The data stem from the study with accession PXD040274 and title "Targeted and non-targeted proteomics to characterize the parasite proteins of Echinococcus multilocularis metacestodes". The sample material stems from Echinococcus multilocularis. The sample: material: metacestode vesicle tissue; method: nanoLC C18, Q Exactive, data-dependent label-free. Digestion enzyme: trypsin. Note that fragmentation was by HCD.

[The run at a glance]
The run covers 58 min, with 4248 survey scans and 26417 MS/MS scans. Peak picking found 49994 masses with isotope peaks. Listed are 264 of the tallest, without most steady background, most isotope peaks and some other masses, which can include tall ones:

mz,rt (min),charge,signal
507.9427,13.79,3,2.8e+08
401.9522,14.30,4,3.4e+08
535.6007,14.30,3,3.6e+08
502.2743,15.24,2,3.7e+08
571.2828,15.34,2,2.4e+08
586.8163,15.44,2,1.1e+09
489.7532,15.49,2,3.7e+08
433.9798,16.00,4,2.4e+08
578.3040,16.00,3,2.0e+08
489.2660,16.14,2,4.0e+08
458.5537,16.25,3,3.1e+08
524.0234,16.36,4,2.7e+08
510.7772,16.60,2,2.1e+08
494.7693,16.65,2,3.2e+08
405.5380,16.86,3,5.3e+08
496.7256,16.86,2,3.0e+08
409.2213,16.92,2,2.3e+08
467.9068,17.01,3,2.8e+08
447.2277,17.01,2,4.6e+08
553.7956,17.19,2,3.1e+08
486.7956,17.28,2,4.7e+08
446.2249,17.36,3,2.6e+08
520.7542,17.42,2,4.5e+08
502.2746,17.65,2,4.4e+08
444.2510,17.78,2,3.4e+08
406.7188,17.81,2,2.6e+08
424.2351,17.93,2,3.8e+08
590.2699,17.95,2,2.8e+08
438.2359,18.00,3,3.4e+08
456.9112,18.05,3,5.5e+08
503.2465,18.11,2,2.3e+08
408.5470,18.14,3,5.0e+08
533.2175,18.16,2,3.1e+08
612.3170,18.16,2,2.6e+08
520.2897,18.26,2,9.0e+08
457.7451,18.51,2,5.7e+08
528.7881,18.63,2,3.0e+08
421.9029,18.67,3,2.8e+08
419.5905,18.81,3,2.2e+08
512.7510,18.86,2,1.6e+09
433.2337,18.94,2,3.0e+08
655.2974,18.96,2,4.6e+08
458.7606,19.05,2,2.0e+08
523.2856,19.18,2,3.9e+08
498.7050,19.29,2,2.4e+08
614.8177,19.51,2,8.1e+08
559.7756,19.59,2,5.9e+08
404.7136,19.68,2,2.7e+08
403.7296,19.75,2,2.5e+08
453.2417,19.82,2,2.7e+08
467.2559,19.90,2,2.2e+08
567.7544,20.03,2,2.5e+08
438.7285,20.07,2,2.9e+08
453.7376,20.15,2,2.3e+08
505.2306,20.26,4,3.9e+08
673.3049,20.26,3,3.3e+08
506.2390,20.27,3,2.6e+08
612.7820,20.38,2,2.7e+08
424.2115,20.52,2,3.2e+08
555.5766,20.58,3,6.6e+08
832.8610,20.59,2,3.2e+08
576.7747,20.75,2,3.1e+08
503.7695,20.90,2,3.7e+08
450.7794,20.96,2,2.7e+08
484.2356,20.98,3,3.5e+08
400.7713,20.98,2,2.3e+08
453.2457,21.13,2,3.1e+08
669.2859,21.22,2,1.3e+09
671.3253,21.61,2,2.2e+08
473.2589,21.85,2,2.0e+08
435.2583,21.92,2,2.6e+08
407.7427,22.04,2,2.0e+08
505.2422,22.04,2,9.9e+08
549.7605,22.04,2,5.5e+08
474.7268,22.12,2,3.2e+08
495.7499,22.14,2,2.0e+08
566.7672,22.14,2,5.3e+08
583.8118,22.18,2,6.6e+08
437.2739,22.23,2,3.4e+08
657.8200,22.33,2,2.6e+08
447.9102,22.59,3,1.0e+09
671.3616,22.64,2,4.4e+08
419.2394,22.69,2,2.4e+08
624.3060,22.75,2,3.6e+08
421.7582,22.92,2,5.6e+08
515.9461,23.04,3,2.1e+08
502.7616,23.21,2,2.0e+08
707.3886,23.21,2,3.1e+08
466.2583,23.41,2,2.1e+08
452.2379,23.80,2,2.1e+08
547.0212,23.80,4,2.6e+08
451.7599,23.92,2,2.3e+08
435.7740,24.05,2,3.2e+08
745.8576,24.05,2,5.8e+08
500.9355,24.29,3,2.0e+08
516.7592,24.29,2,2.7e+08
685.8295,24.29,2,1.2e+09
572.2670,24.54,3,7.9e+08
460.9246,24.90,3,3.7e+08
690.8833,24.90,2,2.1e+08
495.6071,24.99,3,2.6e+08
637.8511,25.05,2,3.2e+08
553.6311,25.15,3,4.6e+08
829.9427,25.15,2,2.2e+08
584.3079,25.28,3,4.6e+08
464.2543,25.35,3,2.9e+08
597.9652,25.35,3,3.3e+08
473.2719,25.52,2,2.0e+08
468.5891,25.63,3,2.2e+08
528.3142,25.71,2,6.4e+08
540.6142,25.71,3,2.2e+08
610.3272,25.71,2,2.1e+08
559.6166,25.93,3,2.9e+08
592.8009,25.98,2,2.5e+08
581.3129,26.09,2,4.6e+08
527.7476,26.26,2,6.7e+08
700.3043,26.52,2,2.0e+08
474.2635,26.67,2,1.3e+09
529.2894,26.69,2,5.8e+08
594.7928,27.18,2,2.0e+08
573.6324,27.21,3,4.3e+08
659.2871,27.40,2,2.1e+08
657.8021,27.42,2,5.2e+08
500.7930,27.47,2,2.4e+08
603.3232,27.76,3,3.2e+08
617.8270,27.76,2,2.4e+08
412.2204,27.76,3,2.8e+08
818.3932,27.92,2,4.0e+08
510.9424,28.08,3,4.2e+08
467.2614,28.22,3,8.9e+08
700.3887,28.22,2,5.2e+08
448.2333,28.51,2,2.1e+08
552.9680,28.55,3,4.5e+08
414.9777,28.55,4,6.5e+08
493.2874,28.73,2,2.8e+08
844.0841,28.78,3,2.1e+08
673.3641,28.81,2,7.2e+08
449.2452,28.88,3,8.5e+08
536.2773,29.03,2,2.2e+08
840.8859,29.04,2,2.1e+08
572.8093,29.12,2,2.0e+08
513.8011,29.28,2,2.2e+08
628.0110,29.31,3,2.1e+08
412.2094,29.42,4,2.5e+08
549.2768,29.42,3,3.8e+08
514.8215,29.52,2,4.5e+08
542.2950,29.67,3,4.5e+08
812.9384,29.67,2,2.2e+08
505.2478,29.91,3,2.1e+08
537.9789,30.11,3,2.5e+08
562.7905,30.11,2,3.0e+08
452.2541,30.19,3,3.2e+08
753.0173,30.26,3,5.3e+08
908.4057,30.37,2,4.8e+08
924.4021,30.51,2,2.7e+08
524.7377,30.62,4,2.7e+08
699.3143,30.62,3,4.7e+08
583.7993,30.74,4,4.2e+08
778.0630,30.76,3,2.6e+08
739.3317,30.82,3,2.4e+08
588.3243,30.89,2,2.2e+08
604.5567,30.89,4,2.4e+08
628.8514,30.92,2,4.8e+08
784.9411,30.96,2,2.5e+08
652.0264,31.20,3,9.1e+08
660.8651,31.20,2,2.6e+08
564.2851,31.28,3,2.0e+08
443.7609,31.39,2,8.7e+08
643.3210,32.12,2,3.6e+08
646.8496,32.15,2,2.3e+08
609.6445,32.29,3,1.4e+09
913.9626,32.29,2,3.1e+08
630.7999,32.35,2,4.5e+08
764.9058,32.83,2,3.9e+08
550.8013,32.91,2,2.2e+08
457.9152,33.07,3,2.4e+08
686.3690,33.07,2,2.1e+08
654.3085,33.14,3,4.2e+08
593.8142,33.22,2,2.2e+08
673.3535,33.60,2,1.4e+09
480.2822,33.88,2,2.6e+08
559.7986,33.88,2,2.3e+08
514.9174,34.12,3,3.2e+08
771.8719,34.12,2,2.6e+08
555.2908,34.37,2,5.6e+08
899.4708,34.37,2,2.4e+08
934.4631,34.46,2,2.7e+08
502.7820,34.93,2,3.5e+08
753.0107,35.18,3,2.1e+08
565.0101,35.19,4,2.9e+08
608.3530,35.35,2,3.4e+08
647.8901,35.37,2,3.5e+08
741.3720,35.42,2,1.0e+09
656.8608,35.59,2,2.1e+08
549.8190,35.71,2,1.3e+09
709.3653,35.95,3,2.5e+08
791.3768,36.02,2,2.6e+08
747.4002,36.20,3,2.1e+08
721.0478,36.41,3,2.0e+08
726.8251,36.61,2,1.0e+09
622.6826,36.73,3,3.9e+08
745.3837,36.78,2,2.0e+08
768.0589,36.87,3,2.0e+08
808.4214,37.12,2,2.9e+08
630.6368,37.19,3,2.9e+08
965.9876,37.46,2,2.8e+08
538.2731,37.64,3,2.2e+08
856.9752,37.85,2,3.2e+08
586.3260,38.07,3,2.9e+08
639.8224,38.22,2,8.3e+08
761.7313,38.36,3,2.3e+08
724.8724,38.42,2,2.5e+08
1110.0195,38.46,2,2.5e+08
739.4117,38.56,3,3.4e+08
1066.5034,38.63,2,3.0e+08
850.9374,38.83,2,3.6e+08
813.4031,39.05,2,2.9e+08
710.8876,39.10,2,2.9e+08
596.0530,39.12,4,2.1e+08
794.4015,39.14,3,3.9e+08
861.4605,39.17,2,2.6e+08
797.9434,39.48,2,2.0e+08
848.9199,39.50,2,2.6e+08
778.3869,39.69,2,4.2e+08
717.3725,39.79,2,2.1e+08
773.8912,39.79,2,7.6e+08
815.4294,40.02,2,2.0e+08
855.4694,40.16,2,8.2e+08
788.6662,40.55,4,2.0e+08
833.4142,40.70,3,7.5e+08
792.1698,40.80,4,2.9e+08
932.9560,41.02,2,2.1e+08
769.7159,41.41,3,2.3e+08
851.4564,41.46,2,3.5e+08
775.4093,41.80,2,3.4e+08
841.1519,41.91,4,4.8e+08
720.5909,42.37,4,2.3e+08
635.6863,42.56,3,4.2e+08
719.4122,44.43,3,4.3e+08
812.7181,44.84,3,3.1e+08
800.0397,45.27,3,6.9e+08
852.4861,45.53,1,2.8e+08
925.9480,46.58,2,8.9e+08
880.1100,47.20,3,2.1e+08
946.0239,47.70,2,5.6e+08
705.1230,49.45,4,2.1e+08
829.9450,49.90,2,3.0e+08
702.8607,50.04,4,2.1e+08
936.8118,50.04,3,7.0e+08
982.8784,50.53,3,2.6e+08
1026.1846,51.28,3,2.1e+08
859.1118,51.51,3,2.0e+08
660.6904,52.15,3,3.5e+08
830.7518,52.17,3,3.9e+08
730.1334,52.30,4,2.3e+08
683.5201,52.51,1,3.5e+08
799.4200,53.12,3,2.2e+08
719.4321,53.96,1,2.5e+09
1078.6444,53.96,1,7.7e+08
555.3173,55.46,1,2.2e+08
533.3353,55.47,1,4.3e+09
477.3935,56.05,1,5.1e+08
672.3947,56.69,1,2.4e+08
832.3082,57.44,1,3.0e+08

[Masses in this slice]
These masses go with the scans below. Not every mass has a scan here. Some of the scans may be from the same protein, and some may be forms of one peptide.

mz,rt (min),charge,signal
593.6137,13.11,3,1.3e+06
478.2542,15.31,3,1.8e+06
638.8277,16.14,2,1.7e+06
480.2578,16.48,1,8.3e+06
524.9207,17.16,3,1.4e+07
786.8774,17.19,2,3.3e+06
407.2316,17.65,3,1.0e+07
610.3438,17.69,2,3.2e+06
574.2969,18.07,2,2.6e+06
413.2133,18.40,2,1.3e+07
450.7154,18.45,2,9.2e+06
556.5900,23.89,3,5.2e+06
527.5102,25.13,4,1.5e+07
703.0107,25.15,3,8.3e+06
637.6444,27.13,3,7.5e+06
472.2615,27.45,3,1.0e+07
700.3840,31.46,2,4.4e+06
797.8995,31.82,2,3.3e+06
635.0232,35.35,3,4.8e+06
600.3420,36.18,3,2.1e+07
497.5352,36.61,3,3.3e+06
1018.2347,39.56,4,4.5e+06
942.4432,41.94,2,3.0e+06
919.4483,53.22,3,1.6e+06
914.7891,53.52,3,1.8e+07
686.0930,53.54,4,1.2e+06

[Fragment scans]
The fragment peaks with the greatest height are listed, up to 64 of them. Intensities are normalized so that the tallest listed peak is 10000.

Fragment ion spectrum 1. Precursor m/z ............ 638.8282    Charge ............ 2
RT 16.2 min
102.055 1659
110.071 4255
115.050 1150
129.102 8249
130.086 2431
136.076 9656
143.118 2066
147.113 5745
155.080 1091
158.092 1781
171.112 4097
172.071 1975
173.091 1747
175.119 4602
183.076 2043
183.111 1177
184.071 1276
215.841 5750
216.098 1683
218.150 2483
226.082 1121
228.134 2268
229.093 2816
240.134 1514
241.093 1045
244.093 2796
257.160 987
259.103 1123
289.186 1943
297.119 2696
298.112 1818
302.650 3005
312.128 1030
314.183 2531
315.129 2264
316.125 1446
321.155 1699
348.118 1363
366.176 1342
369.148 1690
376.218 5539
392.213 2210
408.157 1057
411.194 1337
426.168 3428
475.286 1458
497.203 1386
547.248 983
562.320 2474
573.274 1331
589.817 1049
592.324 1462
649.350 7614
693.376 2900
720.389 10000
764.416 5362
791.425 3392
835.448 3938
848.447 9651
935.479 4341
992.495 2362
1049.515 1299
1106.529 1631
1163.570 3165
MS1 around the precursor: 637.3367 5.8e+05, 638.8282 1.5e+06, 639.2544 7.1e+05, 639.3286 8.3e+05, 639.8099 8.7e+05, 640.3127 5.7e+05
Peptide matches:
* LGGGGSGAASSVSAAK: 99%
Protein: Forkhead box protein O4 (EmuJ_000179000, A0A087VZV2)
What each peak is:
147.113  y1
218.150  y2
289.186  y3
376.218  y4
475.286  y5
562.320  y6
649.350  y7
720.389  y8
791.425  y9
848.447  y10
935.479  y11
992.495  y12
1049.515  y13
1163.570  y15
171.112  b2
228.134  b3
129.102  y1-H2O
130.086  y1-NH3
573.274  y15-H2O(2+)
411.194  b6-H2O
143.118  a2
115.050  internal GG
172.071  internal GGG
216.098  internal SGA
229.093  internal GGGG
259.103  internal GGGS

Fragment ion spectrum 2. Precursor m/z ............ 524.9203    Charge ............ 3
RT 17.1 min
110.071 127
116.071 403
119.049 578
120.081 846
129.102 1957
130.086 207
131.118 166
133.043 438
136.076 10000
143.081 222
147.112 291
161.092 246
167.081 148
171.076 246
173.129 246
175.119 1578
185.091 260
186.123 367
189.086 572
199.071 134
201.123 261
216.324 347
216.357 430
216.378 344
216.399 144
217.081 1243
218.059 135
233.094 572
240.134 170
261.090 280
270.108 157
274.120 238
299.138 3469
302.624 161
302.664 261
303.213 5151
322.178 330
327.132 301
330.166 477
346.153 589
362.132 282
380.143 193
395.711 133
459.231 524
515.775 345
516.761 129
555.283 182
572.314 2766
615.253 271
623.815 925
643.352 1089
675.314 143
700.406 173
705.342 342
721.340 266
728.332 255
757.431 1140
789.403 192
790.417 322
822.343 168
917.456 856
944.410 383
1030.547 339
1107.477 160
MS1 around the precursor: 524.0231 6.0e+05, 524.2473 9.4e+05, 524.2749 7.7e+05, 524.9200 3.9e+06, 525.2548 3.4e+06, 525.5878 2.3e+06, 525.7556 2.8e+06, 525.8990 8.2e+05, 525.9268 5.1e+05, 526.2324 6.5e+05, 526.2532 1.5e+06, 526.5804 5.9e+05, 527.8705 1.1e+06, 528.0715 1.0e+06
Peptide matches:
* YYSELC[Carbamidomethyl]GKPGDKR: 99%
Protein: Phosphoglucomutase 2 (EmuJ_001087500, A0A068YF10)
What each peak is:
175.119  y1
303.213  y2
572.314  y5
700.406  y6
757.431  y7
917.456  y8
459.231  y8(2+)
1030.547  y9
515.775  y9(2+)
623.815  y11(2+)
705.342  y12(2+)
327.132  b2
555.283  y5-NH3
299.138  a2
186.123  internal GK
189.086  internal SE-CO
199.071  internal SE-H2O
217.081  internal SE
218.059  internal C[Carbamidomethyl]G
270.108  internal PGD
274.120  internal LC[Carbamidomethyl]
330.166  internal SEL
346.153  internal C[Carbamidomethyl]GK
362.132  internal YSE-H2O
380.143  internal YSE
133.043  immonium C(cam)
136.076  immonium Y

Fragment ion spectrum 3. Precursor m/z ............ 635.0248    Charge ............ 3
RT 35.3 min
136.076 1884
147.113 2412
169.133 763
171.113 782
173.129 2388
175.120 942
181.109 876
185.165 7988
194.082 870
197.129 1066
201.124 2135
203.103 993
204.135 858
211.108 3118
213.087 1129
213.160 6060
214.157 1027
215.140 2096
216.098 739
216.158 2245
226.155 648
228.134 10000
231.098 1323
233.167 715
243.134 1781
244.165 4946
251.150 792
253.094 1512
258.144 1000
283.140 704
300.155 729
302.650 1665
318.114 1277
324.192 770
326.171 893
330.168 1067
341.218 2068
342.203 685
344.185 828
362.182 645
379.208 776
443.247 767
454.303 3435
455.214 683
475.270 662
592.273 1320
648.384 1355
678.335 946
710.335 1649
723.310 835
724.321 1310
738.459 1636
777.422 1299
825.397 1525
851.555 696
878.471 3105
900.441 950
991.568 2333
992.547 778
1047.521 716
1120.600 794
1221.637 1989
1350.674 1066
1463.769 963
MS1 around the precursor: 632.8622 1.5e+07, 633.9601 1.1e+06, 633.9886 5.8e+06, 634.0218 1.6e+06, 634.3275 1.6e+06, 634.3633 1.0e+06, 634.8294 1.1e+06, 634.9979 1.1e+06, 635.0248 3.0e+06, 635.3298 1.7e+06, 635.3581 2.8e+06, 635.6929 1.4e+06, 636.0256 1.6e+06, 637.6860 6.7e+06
Peptide matches:
* VQIVLETELTEGHPLPK: 99%
Protein: THAP domain containing protein 4 (EmuJ_000567400, A0A068Y7V7)
What each peak is:
147.113  y1
244.165  y2
454.303  y4
648.384  y6
777.422  y7
878.471  y8
991.568  y9
1120.600  y10
1221.637  y11
1350.674  y12
1463.769  y13
228.134  b2
341.218  b3
226.155  y2-H2O
211.108  b2-NH3
324.192  b3-NH3
342.203  internal VLE
443.247  internal VLET

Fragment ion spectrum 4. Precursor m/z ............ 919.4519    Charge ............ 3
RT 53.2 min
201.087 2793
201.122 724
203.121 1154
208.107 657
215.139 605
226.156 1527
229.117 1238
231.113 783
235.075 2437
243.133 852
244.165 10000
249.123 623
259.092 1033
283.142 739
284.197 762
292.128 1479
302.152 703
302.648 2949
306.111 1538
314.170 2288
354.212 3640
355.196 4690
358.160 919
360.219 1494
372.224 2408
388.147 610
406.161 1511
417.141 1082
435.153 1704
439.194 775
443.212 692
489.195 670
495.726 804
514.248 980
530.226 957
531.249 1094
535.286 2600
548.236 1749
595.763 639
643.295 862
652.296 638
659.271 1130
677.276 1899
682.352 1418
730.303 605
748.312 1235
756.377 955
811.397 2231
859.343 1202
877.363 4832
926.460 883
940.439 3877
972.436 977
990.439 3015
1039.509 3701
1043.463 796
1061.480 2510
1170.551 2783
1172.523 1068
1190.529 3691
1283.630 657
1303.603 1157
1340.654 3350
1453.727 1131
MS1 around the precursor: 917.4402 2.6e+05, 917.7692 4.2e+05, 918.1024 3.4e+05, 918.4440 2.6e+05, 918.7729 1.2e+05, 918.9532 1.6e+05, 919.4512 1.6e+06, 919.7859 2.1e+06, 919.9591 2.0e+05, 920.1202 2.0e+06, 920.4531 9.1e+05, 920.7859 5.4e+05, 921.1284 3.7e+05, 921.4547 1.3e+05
Peptide matches:
* SM[Oxidation]AELEAELAELIGLMVEEFYQPK: 99%
Protein: Phosphoglucomutase 2 (EmuJ_001087500, A0A068YF10)
What each peak is:
244.165  y2
372.224  y3
535.286  y4
682.352  y5
811.397  y6
940.439  y7
1039.509  y8
1170.551  y9
1283.630  y10
1340.654  y11
1453.727  y12
235.075  b2
306.111  b3
435.153  b4
548.236  b5
677.276  b6
748.312  b7
877.363  b8
990.439  b9
1061.480  b10
1190.529  b11
1303.603  b12
226.156  y2-H2O
354.212  y3-H2O
355.196  y3-NH3
417.141  b4-H2O
530.226  b5-H2O
659.271  b6-H2O
730.303  b7-H2O
859.343  b8-H2O
972.436  b9-H2O
1043.463  b10-H2O
1172.523  b11-H2O
201.087  internal AE
201.122  internal VE-CO
203.121  internal MV-CO
215.139  internal EL-CO
229.117  internal VE
231.113  internal MV
243.133  internal EL
259.092  internal EE
284.197  internal LIG
292.128  internal YQ
302.152  internal GLM
314.170  internal AEL
358.160  internal VEE
388.147  internal EEF-H2O
406.161  internal EEF
439.194  internal FYQ
443.212  internal AELE

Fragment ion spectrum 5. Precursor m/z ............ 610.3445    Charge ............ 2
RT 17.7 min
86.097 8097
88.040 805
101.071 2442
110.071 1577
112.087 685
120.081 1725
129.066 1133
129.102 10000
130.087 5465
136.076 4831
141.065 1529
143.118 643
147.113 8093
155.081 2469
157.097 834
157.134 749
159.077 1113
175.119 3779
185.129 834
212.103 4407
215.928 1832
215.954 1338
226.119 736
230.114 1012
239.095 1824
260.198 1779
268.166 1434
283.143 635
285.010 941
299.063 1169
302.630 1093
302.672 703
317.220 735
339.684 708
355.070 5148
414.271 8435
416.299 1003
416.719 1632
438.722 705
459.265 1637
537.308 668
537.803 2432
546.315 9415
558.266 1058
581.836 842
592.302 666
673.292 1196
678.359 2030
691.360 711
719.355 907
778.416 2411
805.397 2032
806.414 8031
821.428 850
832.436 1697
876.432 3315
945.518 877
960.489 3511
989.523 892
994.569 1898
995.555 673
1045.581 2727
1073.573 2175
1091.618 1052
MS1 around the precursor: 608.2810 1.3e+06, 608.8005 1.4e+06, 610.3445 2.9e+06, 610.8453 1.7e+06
Peptide matches:
* GAPPRPTEPGLK: 99%
Protein: Xaa-Pro dipeptidase (EmuJ_000921400, A0A068YAL2)
What each peak is:
147.113  y1
260.198  y2
317.220  y3
414.271  y4
994.569  y9
1091.618  y10
546.315  y10(2+)
581.836  y11(2+)
129.066  b2
226.119  b3
806.414  b8
960.489  b10
1073.573  b11
129.102  y1-H2O
130.087  y1-NH3
537.308  y10-H2O(2+)
537.803  y10-NH3(2+)
101.071  a2
778.416  a8
1045.581  a11
155.081  internal PG
268.166  internal PGL
678.359  internal PPRPTE
86.097  immonium L/I
112.087  immonium R-NH3

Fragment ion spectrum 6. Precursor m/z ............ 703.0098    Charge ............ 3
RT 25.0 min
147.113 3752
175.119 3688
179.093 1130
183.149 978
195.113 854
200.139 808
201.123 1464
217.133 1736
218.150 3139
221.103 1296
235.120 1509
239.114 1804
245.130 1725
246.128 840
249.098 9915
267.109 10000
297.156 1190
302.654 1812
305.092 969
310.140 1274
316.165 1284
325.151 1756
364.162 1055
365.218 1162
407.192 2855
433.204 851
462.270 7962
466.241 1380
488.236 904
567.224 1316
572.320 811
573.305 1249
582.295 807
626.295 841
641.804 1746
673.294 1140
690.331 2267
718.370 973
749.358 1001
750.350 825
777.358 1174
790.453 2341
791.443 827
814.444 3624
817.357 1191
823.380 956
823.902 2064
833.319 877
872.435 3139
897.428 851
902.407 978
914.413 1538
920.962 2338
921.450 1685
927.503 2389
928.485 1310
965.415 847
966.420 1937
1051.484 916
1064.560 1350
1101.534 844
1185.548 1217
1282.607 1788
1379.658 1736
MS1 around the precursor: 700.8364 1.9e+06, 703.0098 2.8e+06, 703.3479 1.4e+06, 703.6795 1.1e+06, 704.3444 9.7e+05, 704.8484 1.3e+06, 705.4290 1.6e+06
Peptide matches:
* [Acetyl]-SHPPPDC[Carbamidomethyl]PIHHSLQPFAK: 99%
Protein: THAP domain containing protein 4 (EmuJ_000567400, A0A068Y7V7)
What each peak is:
147.113  y1
218.150  y2
365.218  y3
462.270  y4
927.503  y8
1064.560  y9
823.902  y14(2+)
872.435  y15(2+)
920.962  y16(2+)
267.109  b2
364.162  b3
673.294  b6
833.319  b7
823.380  b14(2+)
200.139  y2-H2O
201.123  y2-NH3
573.305  y5-NH3
249.098  b2-H2O
750.350  b13-H2O(2+)
239.114  a2
195.113  internal PP
217.133  internal PF-CO
235.120  internal HP
245.130  internal PF
310.140  internal PPD
316.165  internal PFA
407.192  internal PPPD
466.241  internal HSLQ
567.224  internal PPPDC[Carbamidomethyl]

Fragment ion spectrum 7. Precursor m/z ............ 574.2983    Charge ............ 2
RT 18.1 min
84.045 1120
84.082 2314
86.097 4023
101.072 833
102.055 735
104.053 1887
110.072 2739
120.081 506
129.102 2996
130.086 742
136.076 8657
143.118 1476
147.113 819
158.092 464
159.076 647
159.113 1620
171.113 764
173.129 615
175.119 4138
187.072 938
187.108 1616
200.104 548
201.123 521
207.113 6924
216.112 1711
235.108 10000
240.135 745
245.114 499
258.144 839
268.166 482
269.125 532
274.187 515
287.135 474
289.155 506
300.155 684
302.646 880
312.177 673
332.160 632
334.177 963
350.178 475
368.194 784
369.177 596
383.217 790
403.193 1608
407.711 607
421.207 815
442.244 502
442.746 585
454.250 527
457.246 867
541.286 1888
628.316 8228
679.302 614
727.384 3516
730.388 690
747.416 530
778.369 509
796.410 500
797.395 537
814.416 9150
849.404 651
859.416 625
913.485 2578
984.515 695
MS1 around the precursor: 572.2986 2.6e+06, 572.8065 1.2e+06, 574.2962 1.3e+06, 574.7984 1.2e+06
Peptide matches:
* YAVSVSSAAHR: 99%
Protein: Xaa-Pro dipeptidase (EmuJ_000921400, A0A068YAL2)
What each peak is:
175.119  y1
312.177  y2
383.217  y3
454.250  y4
541.286  y5
628.316  y6
727.384  y7
814.416  y8
407.711  y8(2+)
913.485  y9
457.246  y9(2+)
984.515  y10
235.108  b2
334.177  b3
421.207  b4
158.092  y1-NH3
796.410  y8-H2O
797.395  y8-NH3
403.193  b4-H2O
207.113  a2
143.118  internal AV-CO
159.076  internal SA
159.113  internal VS-CO
171.113  internal AV
187.108  internal VS
240.135  internal AVS-H2O
258.144  internal AVS
110.072  immonium H
136.076  immonium Y

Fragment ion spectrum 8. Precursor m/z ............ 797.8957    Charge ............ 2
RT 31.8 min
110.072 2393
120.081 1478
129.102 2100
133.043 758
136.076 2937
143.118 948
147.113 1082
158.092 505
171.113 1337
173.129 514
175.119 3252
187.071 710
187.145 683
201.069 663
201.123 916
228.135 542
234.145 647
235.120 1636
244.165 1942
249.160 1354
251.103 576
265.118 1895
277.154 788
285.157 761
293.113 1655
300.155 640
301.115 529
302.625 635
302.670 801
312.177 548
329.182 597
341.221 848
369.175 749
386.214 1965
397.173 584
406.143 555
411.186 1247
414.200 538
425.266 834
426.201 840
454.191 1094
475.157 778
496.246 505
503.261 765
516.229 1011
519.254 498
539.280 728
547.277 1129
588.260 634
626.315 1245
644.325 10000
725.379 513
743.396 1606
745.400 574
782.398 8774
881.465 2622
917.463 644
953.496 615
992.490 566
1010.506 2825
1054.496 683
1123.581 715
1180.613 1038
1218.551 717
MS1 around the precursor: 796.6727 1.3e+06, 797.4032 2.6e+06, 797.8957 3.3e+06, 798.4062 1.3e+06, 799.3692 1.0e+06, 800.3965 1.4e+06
Peptide matches:
* EYMSLQVVPPTDSK picked at isotope +1: 90%
Protein: ATP synthase subunit d, mitochondrial (EmuJ_000707400, A0A068YBG9)
What each peak is:
147.113  y1
234.145  y2
547.277  y5
644.325  y6
743.396  y7
293.113  b2
129.102  y1-H2O
626.315  y6-H2O
725.379  y7-H2O
953.496  y9-NH3
406.143  b3-H2O
265.118  a2
329.182  internal SLQ
341.221  internal LQV
411.186  internal PPTD
136.076  immonium Y

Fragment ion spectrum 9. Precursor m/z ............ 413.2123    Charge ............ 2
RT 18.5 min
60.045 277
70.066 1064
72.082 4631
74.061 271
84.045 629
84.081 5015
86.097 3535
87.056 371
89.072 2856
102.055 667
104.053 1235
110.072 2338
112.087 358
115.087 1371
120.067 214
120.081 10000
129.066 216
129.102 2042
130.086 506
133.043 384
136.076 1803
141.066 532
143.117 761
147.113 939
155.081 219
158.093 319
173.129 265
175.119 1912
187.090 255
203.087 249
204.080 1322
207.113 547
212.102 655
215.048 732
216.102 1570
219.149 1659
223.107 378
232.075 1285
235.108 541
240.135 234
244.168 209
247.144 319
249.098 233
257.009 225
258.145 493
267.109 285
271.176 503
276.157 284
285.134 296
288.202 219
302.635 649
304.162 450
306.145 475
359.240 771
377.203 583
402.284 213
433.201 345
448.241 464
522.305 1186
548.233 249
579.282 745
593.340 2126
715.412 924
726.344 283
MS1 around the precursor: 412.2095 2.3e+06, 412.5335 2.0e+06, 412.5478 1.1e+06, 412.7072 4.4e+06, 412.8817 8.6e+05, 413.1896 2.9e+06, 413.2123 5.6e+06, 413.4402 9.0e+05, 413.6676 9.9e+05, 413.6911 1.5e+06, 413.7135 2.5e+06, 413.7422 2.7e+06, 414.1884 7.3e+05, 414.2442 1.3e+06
Peptide matches:
* VFMATEK: 99%
Protein: THAP domain containing protein 4 (EmuJ_000567400, A0A068Y7V7)
What each peak is:
147.113  y1
276.157  y2
377.203  y3
448.241  y4
579.282  y5
726.344  y6
247.144  b2
129.102  y1-H2O
130.086  y1-NH3
258.145  y2-H2O
219.149  a2
72.082  immonium V
74.061  immonium T
84.045  immonium E-H2O
84.081  immonium K-NH3
102.055  immonium E
104.053  immonium M
120.081  immonium F

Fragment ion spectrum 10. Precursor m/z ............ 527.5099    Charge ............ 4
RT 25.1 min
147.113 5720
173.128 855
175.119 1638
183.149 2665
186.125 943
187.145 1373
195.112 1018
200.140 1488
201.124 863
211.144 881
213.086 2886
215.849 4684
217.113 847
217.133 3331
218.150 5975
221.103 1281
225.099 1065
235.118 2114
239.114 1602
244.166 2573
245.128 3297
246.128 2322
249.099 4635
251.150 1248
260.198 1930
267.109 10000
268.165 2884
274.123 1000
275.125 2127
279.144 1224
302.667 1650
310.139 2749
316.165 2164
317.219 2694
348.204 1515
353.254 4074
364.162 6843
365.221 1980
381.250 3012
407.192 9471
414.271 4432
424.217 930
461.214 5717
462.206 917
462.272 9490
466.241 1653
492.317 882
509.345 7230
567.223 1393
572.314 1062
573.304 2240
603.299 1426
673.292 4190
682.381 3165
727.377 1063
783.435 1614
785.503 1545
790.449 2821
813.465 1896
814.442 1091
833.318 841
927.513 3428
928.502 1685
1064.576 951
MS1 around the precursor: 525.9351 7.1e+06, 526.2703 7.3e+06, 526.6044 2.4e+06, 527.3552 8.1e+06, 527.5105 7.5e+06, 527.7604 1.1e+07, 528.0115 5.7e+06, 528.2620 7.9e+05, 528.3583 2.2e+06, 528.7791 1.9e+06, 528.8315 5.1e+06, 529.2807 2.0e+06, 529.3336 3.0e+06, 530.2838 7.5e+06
Same neutral mass as scan 6, at another charge and at about the same time. Recurring here: that scan's b6, b7, y1, y2, y3, y4, y8 and y9.
Peptide matches:
* [Acetyl]-SHPPPDC[Carbamidomethyl]PIHHSLQPFAK: 99%
Protein: THAP domain containing protein 4 (EmuJ_000567400, A0A068Y7V7)
What each peak is:
147.113  y1
218.150  y2
365.221  y3
462.272  y4
790.449  y7
927.513  y8
1064.576  y9
267.109  b2
364.162  b3
461.214  b4
673.292  b6
833.318  b7
200.140  y2-H2O
201.124  y2-NH3
573.304  y5-NH3
249.099  b2-H2O
239.114  a2
310.139  internal PPD
316.165  internal PFA
348.204  internal PIH
407.192  internal PPPD
466.241  internal HSLQ
567.223  internal PPPDC[Carbamidomethyl]

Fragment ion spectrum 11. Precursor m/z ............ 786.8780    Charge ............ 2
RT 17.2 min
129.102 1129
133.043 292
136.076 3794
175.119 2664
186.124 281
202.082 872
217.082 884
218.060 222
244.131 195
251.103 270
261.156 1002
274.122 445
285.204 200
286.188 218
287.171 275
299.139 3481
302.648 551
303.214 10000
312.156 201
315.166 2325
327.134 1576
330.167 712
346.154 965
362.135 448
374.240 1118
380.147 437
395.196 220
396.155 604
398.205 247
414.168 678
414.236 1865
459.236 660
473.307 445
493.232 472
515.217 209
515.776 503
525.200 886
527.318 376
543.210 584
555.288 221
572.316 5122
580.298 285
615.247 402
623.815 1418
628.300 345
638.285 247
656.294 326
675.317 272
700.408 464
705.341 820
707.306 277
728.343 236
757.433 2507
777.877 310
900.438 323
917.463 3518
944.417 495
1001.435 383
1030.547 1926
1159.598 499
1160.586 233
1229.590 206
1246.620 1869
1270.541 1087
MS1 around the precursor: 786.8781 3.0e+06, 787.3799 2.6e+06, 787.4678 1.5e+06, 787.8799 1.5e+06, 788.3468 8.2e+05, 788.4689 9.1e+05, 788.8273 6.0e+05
Same neutral mass as scan 2, at another charge and at about the same time. The peaks in common include that scan's y6, y7, y8, y8(2+), y9, y9(2+), y11(2+) and y12(2+).
Peptide matches:
* YYSELC[Carbamidomethyl]GKPGDKR: 99%
Protein: Phosphoglucomutase 2 (EmuJ_001087500, A0A068YF10)
What each peak is:
175.119  y1
303.214  y2
572.316  y5
700.408  y6
757.433  y7
917.463  y8
459.236  y8(2+)
1030.547  y9
515.776  y9(2+)
1159.598  y10
580.298  y10(2+)
1246.620  y11
623.815  y11(2+)
705.341  y12(2+)
327.134  b2
414.168  b3
543.210  b4
656.294  b5
1001.435  b8
1270.541  b11
285.204  y2-H2O
286.188  y2-NH3
555.288  y5-NH3
900.438  y8-NH3
1229.590  y11-NH3
396.155  b3-H2O
525.200  b4-H2O
638.285  b5-H2O
299.139  a2
515.217  a4
628.300  a5
777.877  parent-H2O(2+)
186.124  internal GK
217.082  internal SE
218.060  internal C[Carbamidomethyl]G
244.131  internal DK
251.103  internal YS
274.122  internal LC[Carbamidomethyl]
312.156  internal SEL-H2O
330.167  internal SEL
346.154  internal C[Carbamidomethyl]GK
362.135  internal YSE-H2O
380.147  internal YSE
398.205  internal KPGD
493.232  internal YSEL
133.043  immonium C(cam)
136.076  immonium Y

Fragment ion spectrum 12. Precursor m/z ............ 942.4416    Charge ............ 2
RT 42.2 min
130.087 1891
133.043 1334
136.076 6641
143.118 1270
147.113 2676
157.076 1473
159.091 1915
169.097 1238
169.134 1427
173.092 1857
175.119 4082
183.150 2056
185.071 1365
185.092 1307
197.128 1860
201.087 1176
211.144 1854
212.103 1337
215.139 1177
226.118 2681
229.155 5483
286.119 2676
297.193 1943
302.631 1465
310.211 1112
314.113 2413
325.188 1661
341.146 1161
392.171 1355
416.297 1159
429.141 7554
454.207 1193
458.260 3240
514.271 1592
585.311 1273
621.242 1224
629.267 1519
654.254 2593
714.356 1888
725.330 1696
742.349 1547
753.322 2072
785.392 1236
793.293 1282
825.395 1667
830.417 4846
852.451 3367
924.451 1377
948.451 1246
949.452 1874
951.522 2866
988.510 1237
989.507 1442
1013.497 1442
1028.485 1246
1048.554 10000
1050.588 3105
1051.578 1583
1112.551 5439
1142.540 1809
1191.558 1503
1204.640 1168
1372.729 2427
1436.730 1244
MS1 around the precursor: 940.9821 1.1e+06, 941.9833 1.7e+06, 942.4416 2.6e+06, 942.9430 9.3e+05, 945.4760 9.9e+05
Peptide matches: unidentified

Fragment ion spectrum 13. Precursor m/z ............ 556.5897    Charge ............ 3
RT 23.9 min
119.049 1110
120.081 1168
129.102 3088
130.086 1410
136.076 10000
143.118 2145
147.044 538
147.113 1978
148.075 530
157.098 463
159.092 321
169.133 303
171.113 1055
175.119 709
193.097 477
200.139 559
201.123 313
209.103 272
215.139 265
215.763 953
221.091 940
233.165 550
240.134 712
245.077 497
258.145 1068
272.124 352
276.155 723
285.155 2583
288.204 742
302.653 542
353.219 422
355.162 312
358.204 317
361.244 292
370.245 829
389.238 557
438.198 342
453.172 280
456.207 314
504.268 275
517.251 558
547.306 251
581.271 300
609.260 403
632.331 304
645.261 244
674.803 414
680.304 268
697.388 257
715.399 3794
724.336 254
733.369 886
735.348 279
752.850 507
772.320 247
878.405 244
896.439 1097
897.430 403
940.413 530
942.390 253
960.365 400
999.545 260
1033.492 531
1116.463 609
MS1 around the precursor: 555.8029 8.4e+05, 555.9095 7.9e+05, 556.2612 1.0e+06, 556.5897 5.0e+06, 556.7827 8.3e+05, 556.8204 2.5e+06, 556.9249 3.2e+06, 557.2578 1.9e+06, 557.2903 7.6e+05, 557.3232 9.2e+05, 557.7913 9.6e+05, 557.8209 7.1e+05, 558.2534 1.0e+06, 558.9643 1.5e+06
Peptide matches:
* YGVDEAHYTQDIEK: 99%
Protein: Xaa-Pro dipeptidase (EmuJ_000921400, A0A068YAL2)
What each peak is:
147.113  y1
276.155  y2
389.238  y3
504.268  y4
632.331  y5
733.369  y6
896.439  y7
1033.492  y8
517.251  y8(2+)
674.803  y11(2+)
724.336  y12(2+)
752.850  y13(2+)
221.091  b2
772.320  b7
129.102  y1-H2O
130.086  y1-NH3
258.145  y2-H2O
193.097  a2
157.098  internal GV
209.103  internal AH
245.077  internal DE
272.124  internal GVD
453.172  internal DEAH
136.076  immonium Y

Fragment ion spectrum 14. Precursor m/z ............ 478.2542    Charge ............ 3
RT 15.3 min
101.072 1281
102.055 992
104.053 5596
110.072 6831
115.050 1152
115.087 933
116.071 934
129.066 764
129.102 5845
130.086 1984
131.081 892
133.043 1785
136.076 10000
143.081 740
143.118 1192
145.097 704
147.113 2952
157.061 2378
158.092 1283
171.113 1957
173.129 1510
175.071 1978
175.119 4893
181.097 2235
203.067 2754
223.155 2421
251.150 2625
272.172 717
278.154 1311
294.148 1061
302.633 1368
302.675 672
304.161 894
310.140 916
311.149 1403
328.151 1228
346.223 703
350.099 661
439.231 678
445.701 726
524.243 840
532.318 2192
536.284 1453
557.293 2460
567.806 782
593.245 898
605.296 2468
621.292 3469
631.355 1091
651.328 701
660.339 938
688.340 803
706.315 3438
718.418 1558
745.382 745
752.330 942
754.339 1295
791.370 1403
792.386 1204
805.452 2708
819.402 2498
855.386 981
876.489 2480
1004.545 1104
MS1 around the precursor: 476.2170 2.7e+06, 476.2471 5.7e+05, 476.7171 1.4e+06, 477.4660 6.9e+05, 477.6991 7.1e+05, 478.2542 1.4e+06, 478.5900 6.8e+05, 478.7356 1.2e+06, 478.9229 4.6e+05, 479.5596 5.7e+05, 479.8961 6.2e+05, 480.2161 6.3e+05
Compared with scan 1, the neutral mass is about 156.10 Da heavier. Recurring here: scan 1's b2. Shifted by that mass: scan 1's y4 to 532.318 (y5 here), y6 to 718.418 (y7 here), y7 to 805.452 (y8 here), y8 to 876.489 (y9 here), y10 to 1004.545 (y11 here).
Peptide matches:
* LGGGGSGAASSVSAAKR: 99%
Protein: Forkhead box protein O4 (EmuJ_000179000, A0A087VZV2)
What each peak is:
175.119  y1
532.318  y5
718.418  y7
805.452  y8
876.489  y9
1004.545  y11
660.339  y16(2+)
171.113  b2
158.092  y1-NH3
651.328  y16-H2O(2+)
143.118  a2

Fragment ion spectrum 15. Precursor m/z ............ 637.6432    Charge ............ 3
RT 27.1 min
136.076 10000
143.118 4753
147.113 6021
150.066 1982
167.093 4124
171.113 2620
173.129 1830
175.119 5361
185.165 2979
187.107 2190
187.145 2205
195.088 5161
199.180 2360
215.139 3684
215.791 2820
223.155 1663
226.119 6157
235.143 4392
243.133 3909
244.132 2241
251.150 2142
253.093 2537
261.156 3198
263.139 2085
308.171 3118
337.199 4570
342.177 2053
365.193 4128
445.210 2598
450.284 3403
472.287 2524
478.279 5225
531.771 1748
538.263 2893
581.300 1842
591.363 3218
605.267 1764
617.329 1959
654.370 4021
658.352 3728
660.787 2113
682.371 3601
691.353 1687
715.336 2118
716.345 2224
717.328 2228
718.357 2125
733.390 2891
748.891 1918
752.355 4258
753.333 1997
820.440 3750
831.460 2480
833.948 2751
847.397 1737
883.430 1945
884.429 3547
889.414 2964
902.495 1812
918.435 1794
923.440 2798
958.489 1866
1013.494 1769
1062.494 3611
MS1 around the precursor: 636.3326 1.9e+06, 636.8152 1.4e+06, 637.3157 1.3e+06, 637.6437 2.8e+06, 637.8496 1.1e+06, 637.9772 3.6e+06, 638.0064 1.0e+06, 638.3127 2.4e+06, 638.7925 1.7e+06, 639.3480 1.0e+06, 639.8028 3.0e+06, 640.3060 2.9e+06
Peptide matches:
* GLGHLIGC[Carbamidomethyl]DVHDVGGYNK: 99%
Protein: Xaa-Pro dipeptidase (EmuJ_000921400, A0A068YAL2)
What each peak is:
147.113  y1
261.156  y2
538.263  y5
752.355  y7
889.414  y8
445.210  y8(2+)
660.787  y12(2+)
717.328  y13(2+)
171.113  b2
365.193  b4
478.279  b5
591.363  b6
923.440  b9
244.132  y2-NH3
918.435  y17-H2O(2+)
143.118  a2
337.199  a4
450.284  a5
308.171  internal LGH
136.076  immonium Y

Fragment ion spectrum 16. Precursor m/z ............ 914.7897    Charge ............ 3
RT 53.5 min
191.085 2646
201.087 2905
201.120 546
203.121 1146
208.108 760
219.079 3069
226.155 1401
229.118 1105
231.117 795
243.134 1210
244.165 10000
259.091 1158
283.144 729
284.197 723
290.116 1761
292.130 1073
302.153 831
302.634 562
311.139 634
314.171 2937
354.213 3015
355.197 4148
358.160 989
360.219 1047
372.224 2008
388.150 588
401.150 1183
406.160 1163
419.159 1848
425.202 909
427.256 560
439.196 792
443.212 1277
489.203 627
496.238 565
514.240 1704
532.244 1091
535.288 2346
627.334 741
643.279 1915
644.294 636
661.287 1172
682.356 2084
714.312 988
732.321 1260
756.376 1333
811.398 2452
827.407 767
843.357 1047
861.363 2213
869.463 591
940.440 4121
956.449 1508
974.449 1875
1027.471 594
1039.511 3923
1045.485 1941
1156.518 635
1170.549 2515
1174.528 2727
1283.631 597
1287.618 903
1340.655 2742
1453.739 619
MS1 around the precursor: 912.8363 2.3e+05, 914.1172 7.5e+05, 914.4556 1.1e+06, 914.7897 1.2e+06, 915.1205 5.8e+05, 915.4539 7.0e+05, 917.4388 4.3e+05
Peptide matches:
* SMAELEAELAELIGLMVEEFYQPK picked at isotope +2: 99%
Protein: Phosphoglucomutase 2 (EmuJ_001087500, A0A068YF10)
What each peak is:
244.165  y2
372.224  y3
535.288  y4
682.356  y5
811.398  y6
940.440  y7
1039.511  y8
1170.549  y9
1283.631  y10
1340.655  y11
1453.739  y12
219.079  b2
290.116  b3
419.159  b4
532.244  b5
661.287  b6
732.321  b7
861.363  b8
974.449  b9
1045.485  b10
1174.528  b11
1287.618  b12
226.155  y2-H2O
354.213  y3-H2O
355.197  y3-NH3
401.150  b4-H2O
643.279  b6-H2O
714.312  b7-H2O
843.357  b8-H2O
1027.471  b10-H2O
1156.518  b11-H2O
191.085  a2
201.087  internal AE
203.121  internal MV-CO
229.118  internal VE
231.117  internal MV
243.134  internal EL
259.091  internal EE
283.144  internal FY-CO
284.197  internal LIG
292.130  internal YQ
302.153  internal GLM
311.139  internal FY
314.171  internal AEL
358.160  internal VEE
388.150  internal EEF-H2O
406.160  internal EEF
427.256  internal LAEL
439.196  internal FYQ
443.212  internal AELE
489.203  internal MVEE

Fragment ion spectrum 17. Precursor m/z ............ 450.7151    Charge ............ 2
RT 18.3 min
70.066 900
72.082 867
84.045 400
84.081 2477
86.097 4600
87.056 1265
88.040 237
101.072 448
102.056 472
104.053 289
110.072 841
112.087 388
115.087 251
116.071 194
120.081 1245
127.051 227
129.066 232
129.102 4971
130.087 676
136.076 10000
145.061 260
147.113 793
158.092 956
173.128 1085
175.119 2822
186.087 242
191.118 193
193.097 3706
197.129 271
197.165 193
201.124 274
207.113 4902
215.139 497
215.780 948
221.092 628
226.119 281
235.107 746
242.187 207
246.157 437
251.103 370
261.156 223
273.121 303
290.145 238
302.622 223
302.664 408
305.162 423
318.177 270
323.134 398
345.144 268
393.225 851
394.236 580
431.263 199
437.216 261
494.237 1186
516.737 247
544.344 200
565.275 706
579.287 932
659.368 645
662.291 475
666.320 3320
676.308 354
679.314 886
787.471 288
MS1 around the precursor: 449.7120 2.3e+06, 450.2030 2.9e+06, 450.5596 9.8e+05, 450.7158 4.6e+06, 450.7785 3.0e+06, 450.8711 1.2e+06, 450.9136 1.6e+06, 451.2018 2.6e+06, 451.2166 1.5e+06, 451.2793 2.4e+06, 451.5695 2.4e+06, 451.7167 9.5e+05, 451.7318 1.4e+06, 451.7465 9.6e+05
Peptide matches:
* AYSGEAFR: 98%
Protein: THAP domain containing protein 4 (EmuJ_000567400, A0A068Y7V7)
What each peak is:
175.119  y1
393.225  y3
579.287  y5
290.145  y5(2+)
666.320  y6
235.107  b2
158.092  y1-NH3
305.162  y2-NH3
207.113  a2
127.051  internal SG-H2O
145.061  internal SG
251.103  internal YS
84.045  immonium E-H2O
102.056  immonium E
112.087  immonium R-NH3
120.081  immonium F
136.076  immonium Y

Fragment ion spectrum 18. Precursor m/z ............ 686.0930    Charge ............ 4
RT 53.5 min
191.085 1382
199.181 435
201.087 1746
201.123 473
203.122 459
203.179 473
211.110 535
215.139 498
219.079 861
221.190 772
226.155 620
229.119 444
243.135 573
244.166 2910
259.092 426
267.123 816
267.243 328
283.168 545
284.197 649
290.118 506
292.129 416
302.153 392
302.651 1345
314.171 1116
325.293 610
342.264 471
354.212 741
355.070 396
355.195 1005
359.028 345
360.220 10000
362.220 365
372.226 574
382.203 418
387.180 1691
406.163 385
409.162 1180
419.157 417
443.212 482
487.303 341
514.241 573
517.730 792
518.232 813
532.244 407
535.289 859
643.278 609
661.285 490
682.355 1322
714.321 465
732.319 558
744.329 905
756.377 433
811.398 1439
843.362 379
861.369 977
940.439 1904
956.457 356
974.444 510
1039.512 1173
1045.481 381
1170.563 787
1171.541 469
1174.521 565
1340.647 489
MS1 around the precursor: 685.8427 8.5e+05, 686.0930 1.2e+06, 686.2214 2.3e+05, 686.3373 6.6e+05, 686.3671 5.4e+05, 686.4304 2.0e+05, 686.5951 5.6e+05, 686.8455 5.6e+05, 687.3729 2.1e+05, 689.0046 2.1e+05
Peptide matches:
* SMAELEAELAELIGLMVEEFYQPK picked at isotope +1: 99%
Protein: Phosphoglucomutase 2 (EmuJ_001087500, A0A068YF10)
What each peak is:
244.166  y2
372.226  y3
535.289  y4
682.355  y5
811.398  y6
940.439  y7
1039.512  y8
1170.563  y9
1340.647  y11
219.079  b2
290.118  b3
419.157  b4
532.244  b5
661.285  b6
732.319  b7
861.369  b8
974.444  b9
1045.481  b10
1174.521  b11
226.155  y2-H2O
354.212  y3-H2O
355.195  y3-NH3
514.241  b5-H2O
643.278  b6-H2O
714.321  b7-H2O
843.362  b8-H2O
956.457  b9-H2O
191.085  a2
284.197  internal LIG
302.153  internal GLM
314.171  internal AEL
406.163  internal EEF
443.212  internal AELE

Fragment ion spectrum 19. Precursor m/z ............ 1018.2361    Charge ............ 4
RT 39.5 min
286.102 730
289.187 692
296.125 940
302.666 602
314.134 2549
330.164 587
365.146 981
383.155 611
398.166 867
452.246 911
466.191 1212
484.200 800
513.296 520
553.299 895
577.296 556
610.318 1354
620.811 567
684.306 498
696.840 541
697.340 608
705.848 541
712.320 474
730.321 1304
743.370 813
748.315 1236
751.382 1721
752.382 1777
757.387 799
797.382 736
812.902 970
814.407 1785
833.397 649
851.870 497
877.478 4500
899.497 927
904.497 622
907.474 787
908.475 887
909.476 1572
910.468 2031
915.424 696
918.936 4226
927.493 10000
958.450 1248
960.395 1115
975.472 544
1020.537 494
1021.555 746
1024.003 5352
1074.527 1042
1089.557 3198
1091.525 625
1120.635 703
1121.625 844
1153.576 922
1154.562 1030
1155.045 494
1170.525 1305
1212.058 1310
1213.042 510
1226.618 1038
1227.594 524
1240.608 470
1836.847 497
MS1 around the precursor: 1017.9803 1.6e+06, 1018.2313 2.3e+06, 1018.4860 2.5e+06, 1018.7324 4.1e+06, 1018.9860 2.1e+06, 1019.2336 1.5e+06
Peptide matches: unassigned

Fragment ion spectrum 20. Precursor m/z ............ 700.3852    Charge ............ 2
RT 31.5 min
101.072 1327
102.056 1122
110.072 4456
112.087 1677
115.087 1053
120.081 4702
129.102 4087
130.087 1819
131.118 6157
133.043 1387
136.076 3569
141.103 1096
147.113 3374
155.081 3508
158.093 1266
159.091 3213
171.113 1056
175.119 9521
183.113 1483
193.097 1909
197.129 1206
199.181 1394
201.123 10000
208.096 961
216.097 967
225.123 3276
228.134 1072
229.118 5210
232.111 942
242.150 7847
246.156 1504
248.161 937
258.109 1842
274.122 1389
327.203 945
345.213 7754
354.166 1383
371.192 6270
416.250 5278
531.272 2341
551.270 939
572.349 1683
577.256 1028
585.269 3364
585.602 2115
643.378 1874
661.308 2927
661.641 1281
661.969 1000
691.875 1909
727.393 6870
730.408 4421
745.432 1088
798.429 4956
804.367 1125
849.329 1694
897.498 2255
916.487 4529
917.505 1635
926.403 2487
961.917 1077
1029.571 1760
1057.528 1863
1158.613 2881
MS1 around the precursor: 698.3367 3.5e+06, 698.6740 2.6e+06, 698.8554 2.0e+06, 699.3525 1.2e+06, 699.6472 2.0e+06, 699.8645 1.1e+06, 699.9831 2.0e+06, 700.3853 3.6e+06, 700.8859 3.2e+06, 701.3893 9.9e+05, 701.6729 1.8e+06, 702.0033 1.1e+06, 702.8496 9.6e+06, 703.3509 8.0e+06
Peptide matches:
* LQELWSAGVAPTK: 99%
Protein: Xaa-Pro dipeptidase (EmuJ_000921400, A0A068YAL2)
What each peak is:
147.113  y1
248.161  y2
345.213  y3
416.250  y4
643.378  y7
730.408  y8
916.487  y9
1029.571  y10
1158.613  y11
242.150  b2
371.192  b3
129.102  y1-H2O
130.087  y1-NH3
327.203  y3-H2O
225.123  b2-NH3
354.166  b3-NH3
691.875  parent-NH3(2+)
216.097  internal SAG
228.134  internal AGV
101.072  immonium Q
102.056  immonium E
159.091  immonium W

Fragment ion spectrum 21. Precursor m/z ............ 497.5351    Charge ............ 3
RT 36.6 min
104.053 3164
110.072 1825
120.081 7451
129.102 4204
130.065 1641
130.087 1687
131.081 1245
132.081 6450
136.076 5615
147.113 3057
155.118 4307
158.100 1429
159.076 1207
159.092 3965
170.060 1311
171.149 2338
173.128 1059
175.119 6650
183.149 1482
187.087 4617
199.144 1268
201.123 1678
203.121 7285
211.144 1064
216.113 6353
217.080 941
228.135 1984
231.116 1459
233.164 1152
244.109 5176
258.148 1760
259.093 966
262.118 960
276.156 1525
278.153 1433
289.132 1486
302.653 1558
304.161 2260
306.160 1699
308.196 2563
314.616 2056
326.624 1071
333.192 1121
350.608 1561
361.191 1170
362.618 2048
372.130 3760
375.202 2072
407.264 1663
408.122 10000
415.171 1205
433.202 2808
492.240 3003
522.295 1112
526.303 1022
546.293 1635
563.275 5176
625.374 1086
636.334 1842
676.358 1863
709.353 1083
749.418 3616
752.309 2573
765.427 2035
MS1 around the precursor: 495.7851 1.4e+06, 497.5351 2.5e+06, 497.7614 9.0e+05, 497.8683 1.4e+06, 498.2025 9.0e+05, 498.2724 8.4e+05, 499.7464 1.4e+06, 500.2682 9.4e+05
Peptide matches: no peptide assigned

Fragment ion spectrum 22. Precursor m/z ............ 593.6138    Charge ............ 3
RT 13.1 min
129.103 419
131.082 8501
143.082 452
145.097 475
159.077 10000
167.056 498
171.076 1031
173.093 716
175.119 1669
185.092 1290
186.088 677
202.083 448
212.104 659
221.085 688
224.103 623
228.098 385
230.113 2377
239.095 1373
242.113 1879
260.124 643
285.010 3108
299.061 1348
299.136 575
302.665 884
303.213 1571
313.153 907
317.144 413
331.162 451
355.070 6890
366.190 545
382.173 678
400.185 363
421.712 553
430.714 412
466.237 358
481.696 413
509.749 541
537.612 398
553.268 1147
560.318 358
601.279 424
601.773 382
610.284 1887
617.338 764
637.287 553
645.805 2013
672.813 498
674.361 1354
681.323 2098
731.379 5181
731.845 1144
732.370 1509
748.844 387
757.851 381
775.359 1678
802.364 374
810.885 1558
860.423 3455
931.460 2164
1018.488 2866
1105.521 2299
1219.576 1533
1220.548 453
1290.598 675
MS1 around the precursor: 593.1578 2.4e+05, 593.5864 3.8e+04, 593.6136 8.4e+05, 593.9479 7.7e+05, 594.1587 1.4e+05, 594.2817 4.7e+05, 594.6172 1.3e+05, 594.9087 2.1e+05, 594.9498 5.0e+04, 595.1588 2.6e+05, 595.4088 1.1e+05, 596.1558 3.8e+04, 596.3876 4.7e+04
Peptide matches:
* SAASTAANSSAEGGGGAEKR: 99%
Protein: non-specific serine/threonine protein kinase (EmuJ_000419600, A0A068Y3X6)
What each peak is:
175.119  y1
303.213  y2
560.318  y5
617.338  y6
674.361  y7
731.379  y8
366.190  y8(2+)
860.423  y9
430.714  y9(2+)
931.460  y10
466.237  y10(2+)
1018.488  y11
509.749  y11(2+)
1105.521  y12
553.268  y12(2+)
1219.576  y13
610.284  y13(2+)
1290.598  y14
645.805  y14(2+)
681.323  y15(2+)
731.845  y16(2+)
775.359  y17(2+)
810.885  y18(2+)
159.077  b2
230.113  b3
317.144  b4
421.712  y9-H2O(2+)
601.279  y13-H2O(2+)
601.773  y13-NH3(2+)
637.287  y14-NH3(2+)
672.813  y15-NH3(2+)
802.364  y18-NH3(2+)
212.104  b3-H2O
299.136  b4-H2O
400.185  b5-H2O
131.082  a2
143.082  internal AA
145.097  internal TA-CO
173.093  internal TA
186.088  internal AN
202.083  internal NS
242.113  internal AST-H2O
260.124  internal AST
331.162  internal AAST

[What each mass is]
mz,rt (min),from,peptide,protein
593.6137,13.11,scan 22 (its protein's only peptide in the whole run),SAASTAANSSAEGGGGAEKR,non-specific serine/threonine protein kinase (A0A068Y3X6) (rests on one peptide)
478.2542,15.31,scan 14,LGGGGSGAASSVSAAKR,Forkhead box protein O4 (A0A087VZV2)
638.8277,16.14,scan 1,LGGGGSGAASSVSAAK,Forkhead box protein O4 (A0A087VZV2)
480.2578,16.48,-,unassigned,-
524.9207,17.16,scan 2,YYSELC[Carbamidomethyl]GKPGDKR,Phosphoglucomutase 2 (A0A068YF10)
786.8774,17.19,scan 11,YYSELC[Carbamidomethyl]GKPGDKR,Phosphoglucomutase 2 (A0A068YF10)
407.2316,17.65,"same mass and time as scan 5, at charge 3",GAPPRPTEPGLK,Xaa-Pro dipeptidase (A0A068YAL2)
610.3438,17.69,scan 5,GAPPRPTEPGLK,Xaa-Pro dipeptidase (A0A068YAL2)
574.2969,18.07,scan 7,YAVSVSSAAHR,Xaa-Pro dipeptidase (A0A068YAL2)
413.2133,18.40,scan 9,VFMATEK,THAP domain containing protein 4 (A0A068Y7V7)
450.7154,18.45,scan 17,AYSGEAFR,THAP domain containing protein 4 (A0A068Y7V7)
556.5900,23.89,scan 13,YGVDEAHYTQDIEK,Xaa-Pro dipeptidase (A0A068YAL2)
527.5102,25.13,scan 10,[Acetyl]-SHPPPDC[Carbamidomethyl]PIHHSLQPFAK,THAP domain containing protein 4 (A0A068Y7V7)
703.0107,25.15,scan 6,[Acetyl]-SHPPPDC[Carbamidomethyl]PIHHSLQPFAK,THAP domain containing protein 4 (A0A068Y7V7)
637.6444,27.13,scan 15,GLGHLIGC[Carbamidomethyl]DVHDVGGYNK,Xaa-Pro dipeptidase (A0A068YAL2)
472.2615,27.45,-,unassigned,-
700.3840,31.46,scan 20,LQELWSAGVAPTK,Xaa-Pro dipeptidase (A0A068YAL2)
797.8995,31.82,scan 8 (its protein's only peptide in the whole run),EYMSLQVVPPTDSK picked at isotope +1,"ATP synthase subunit d, mitochondrial (A0A068YBG9) (rests on one peptide)"
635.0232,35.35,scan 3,VQIVLETELTEGHPLPK,THAP domain containing protein 4 (A0A068Y7V7)
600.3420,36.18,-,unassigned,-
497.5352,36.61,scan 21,unassigned,-
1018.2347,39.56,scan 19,unassigned,-
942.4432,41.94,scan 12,unassigned,-
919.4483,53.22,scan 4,SM[Oxidation]AELEAELAELIGLMVEEFYQPK,Phosphoglucomutase 2 (A0A068YF10)
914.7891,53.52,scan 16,SMAELEAELAELIGLMVEEFYQPK picked at isotope +2,Phosphoglucomutase 2 (A0A068YF10)
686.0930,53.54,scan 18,SMAELEAELAELIGLMVEEFYQPK picked at isotope +1,Phosphoglucomutase 2 (A0A068YF10)

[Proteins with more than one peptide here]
- Scans 1 and 14: 2 peptides of Forkhead box protein O4 (EmuJ_000179000, A0A087VZV2). These scans cover residues 380-396 of its 825 residues.
- Scans 2, 4, 11, 16 and 18: 2 peptides of Phosphoglucomutase 2 (EmuJ_001087500, A0A068YF10). These scans cover residues 553-589 of its 598 residues.
- Scans 3, 6, 9, 10 and 17: 4 peptides of THAP domain containing protein 4 (EmuJ_000567400, A0A068Y7V7). These scans cover residues 2-19, 60-67, 108-124 and 147-153 of its 177 residues.
- Scans 5, 7, 13, 15 and 20: 5 peptides of Xaa-Pro dipeptidase (EmuJ_000921400, A0A068YAL2). These scans cover residues 30-42, 124-137, 200-210 and 370-399 of its 494 residues.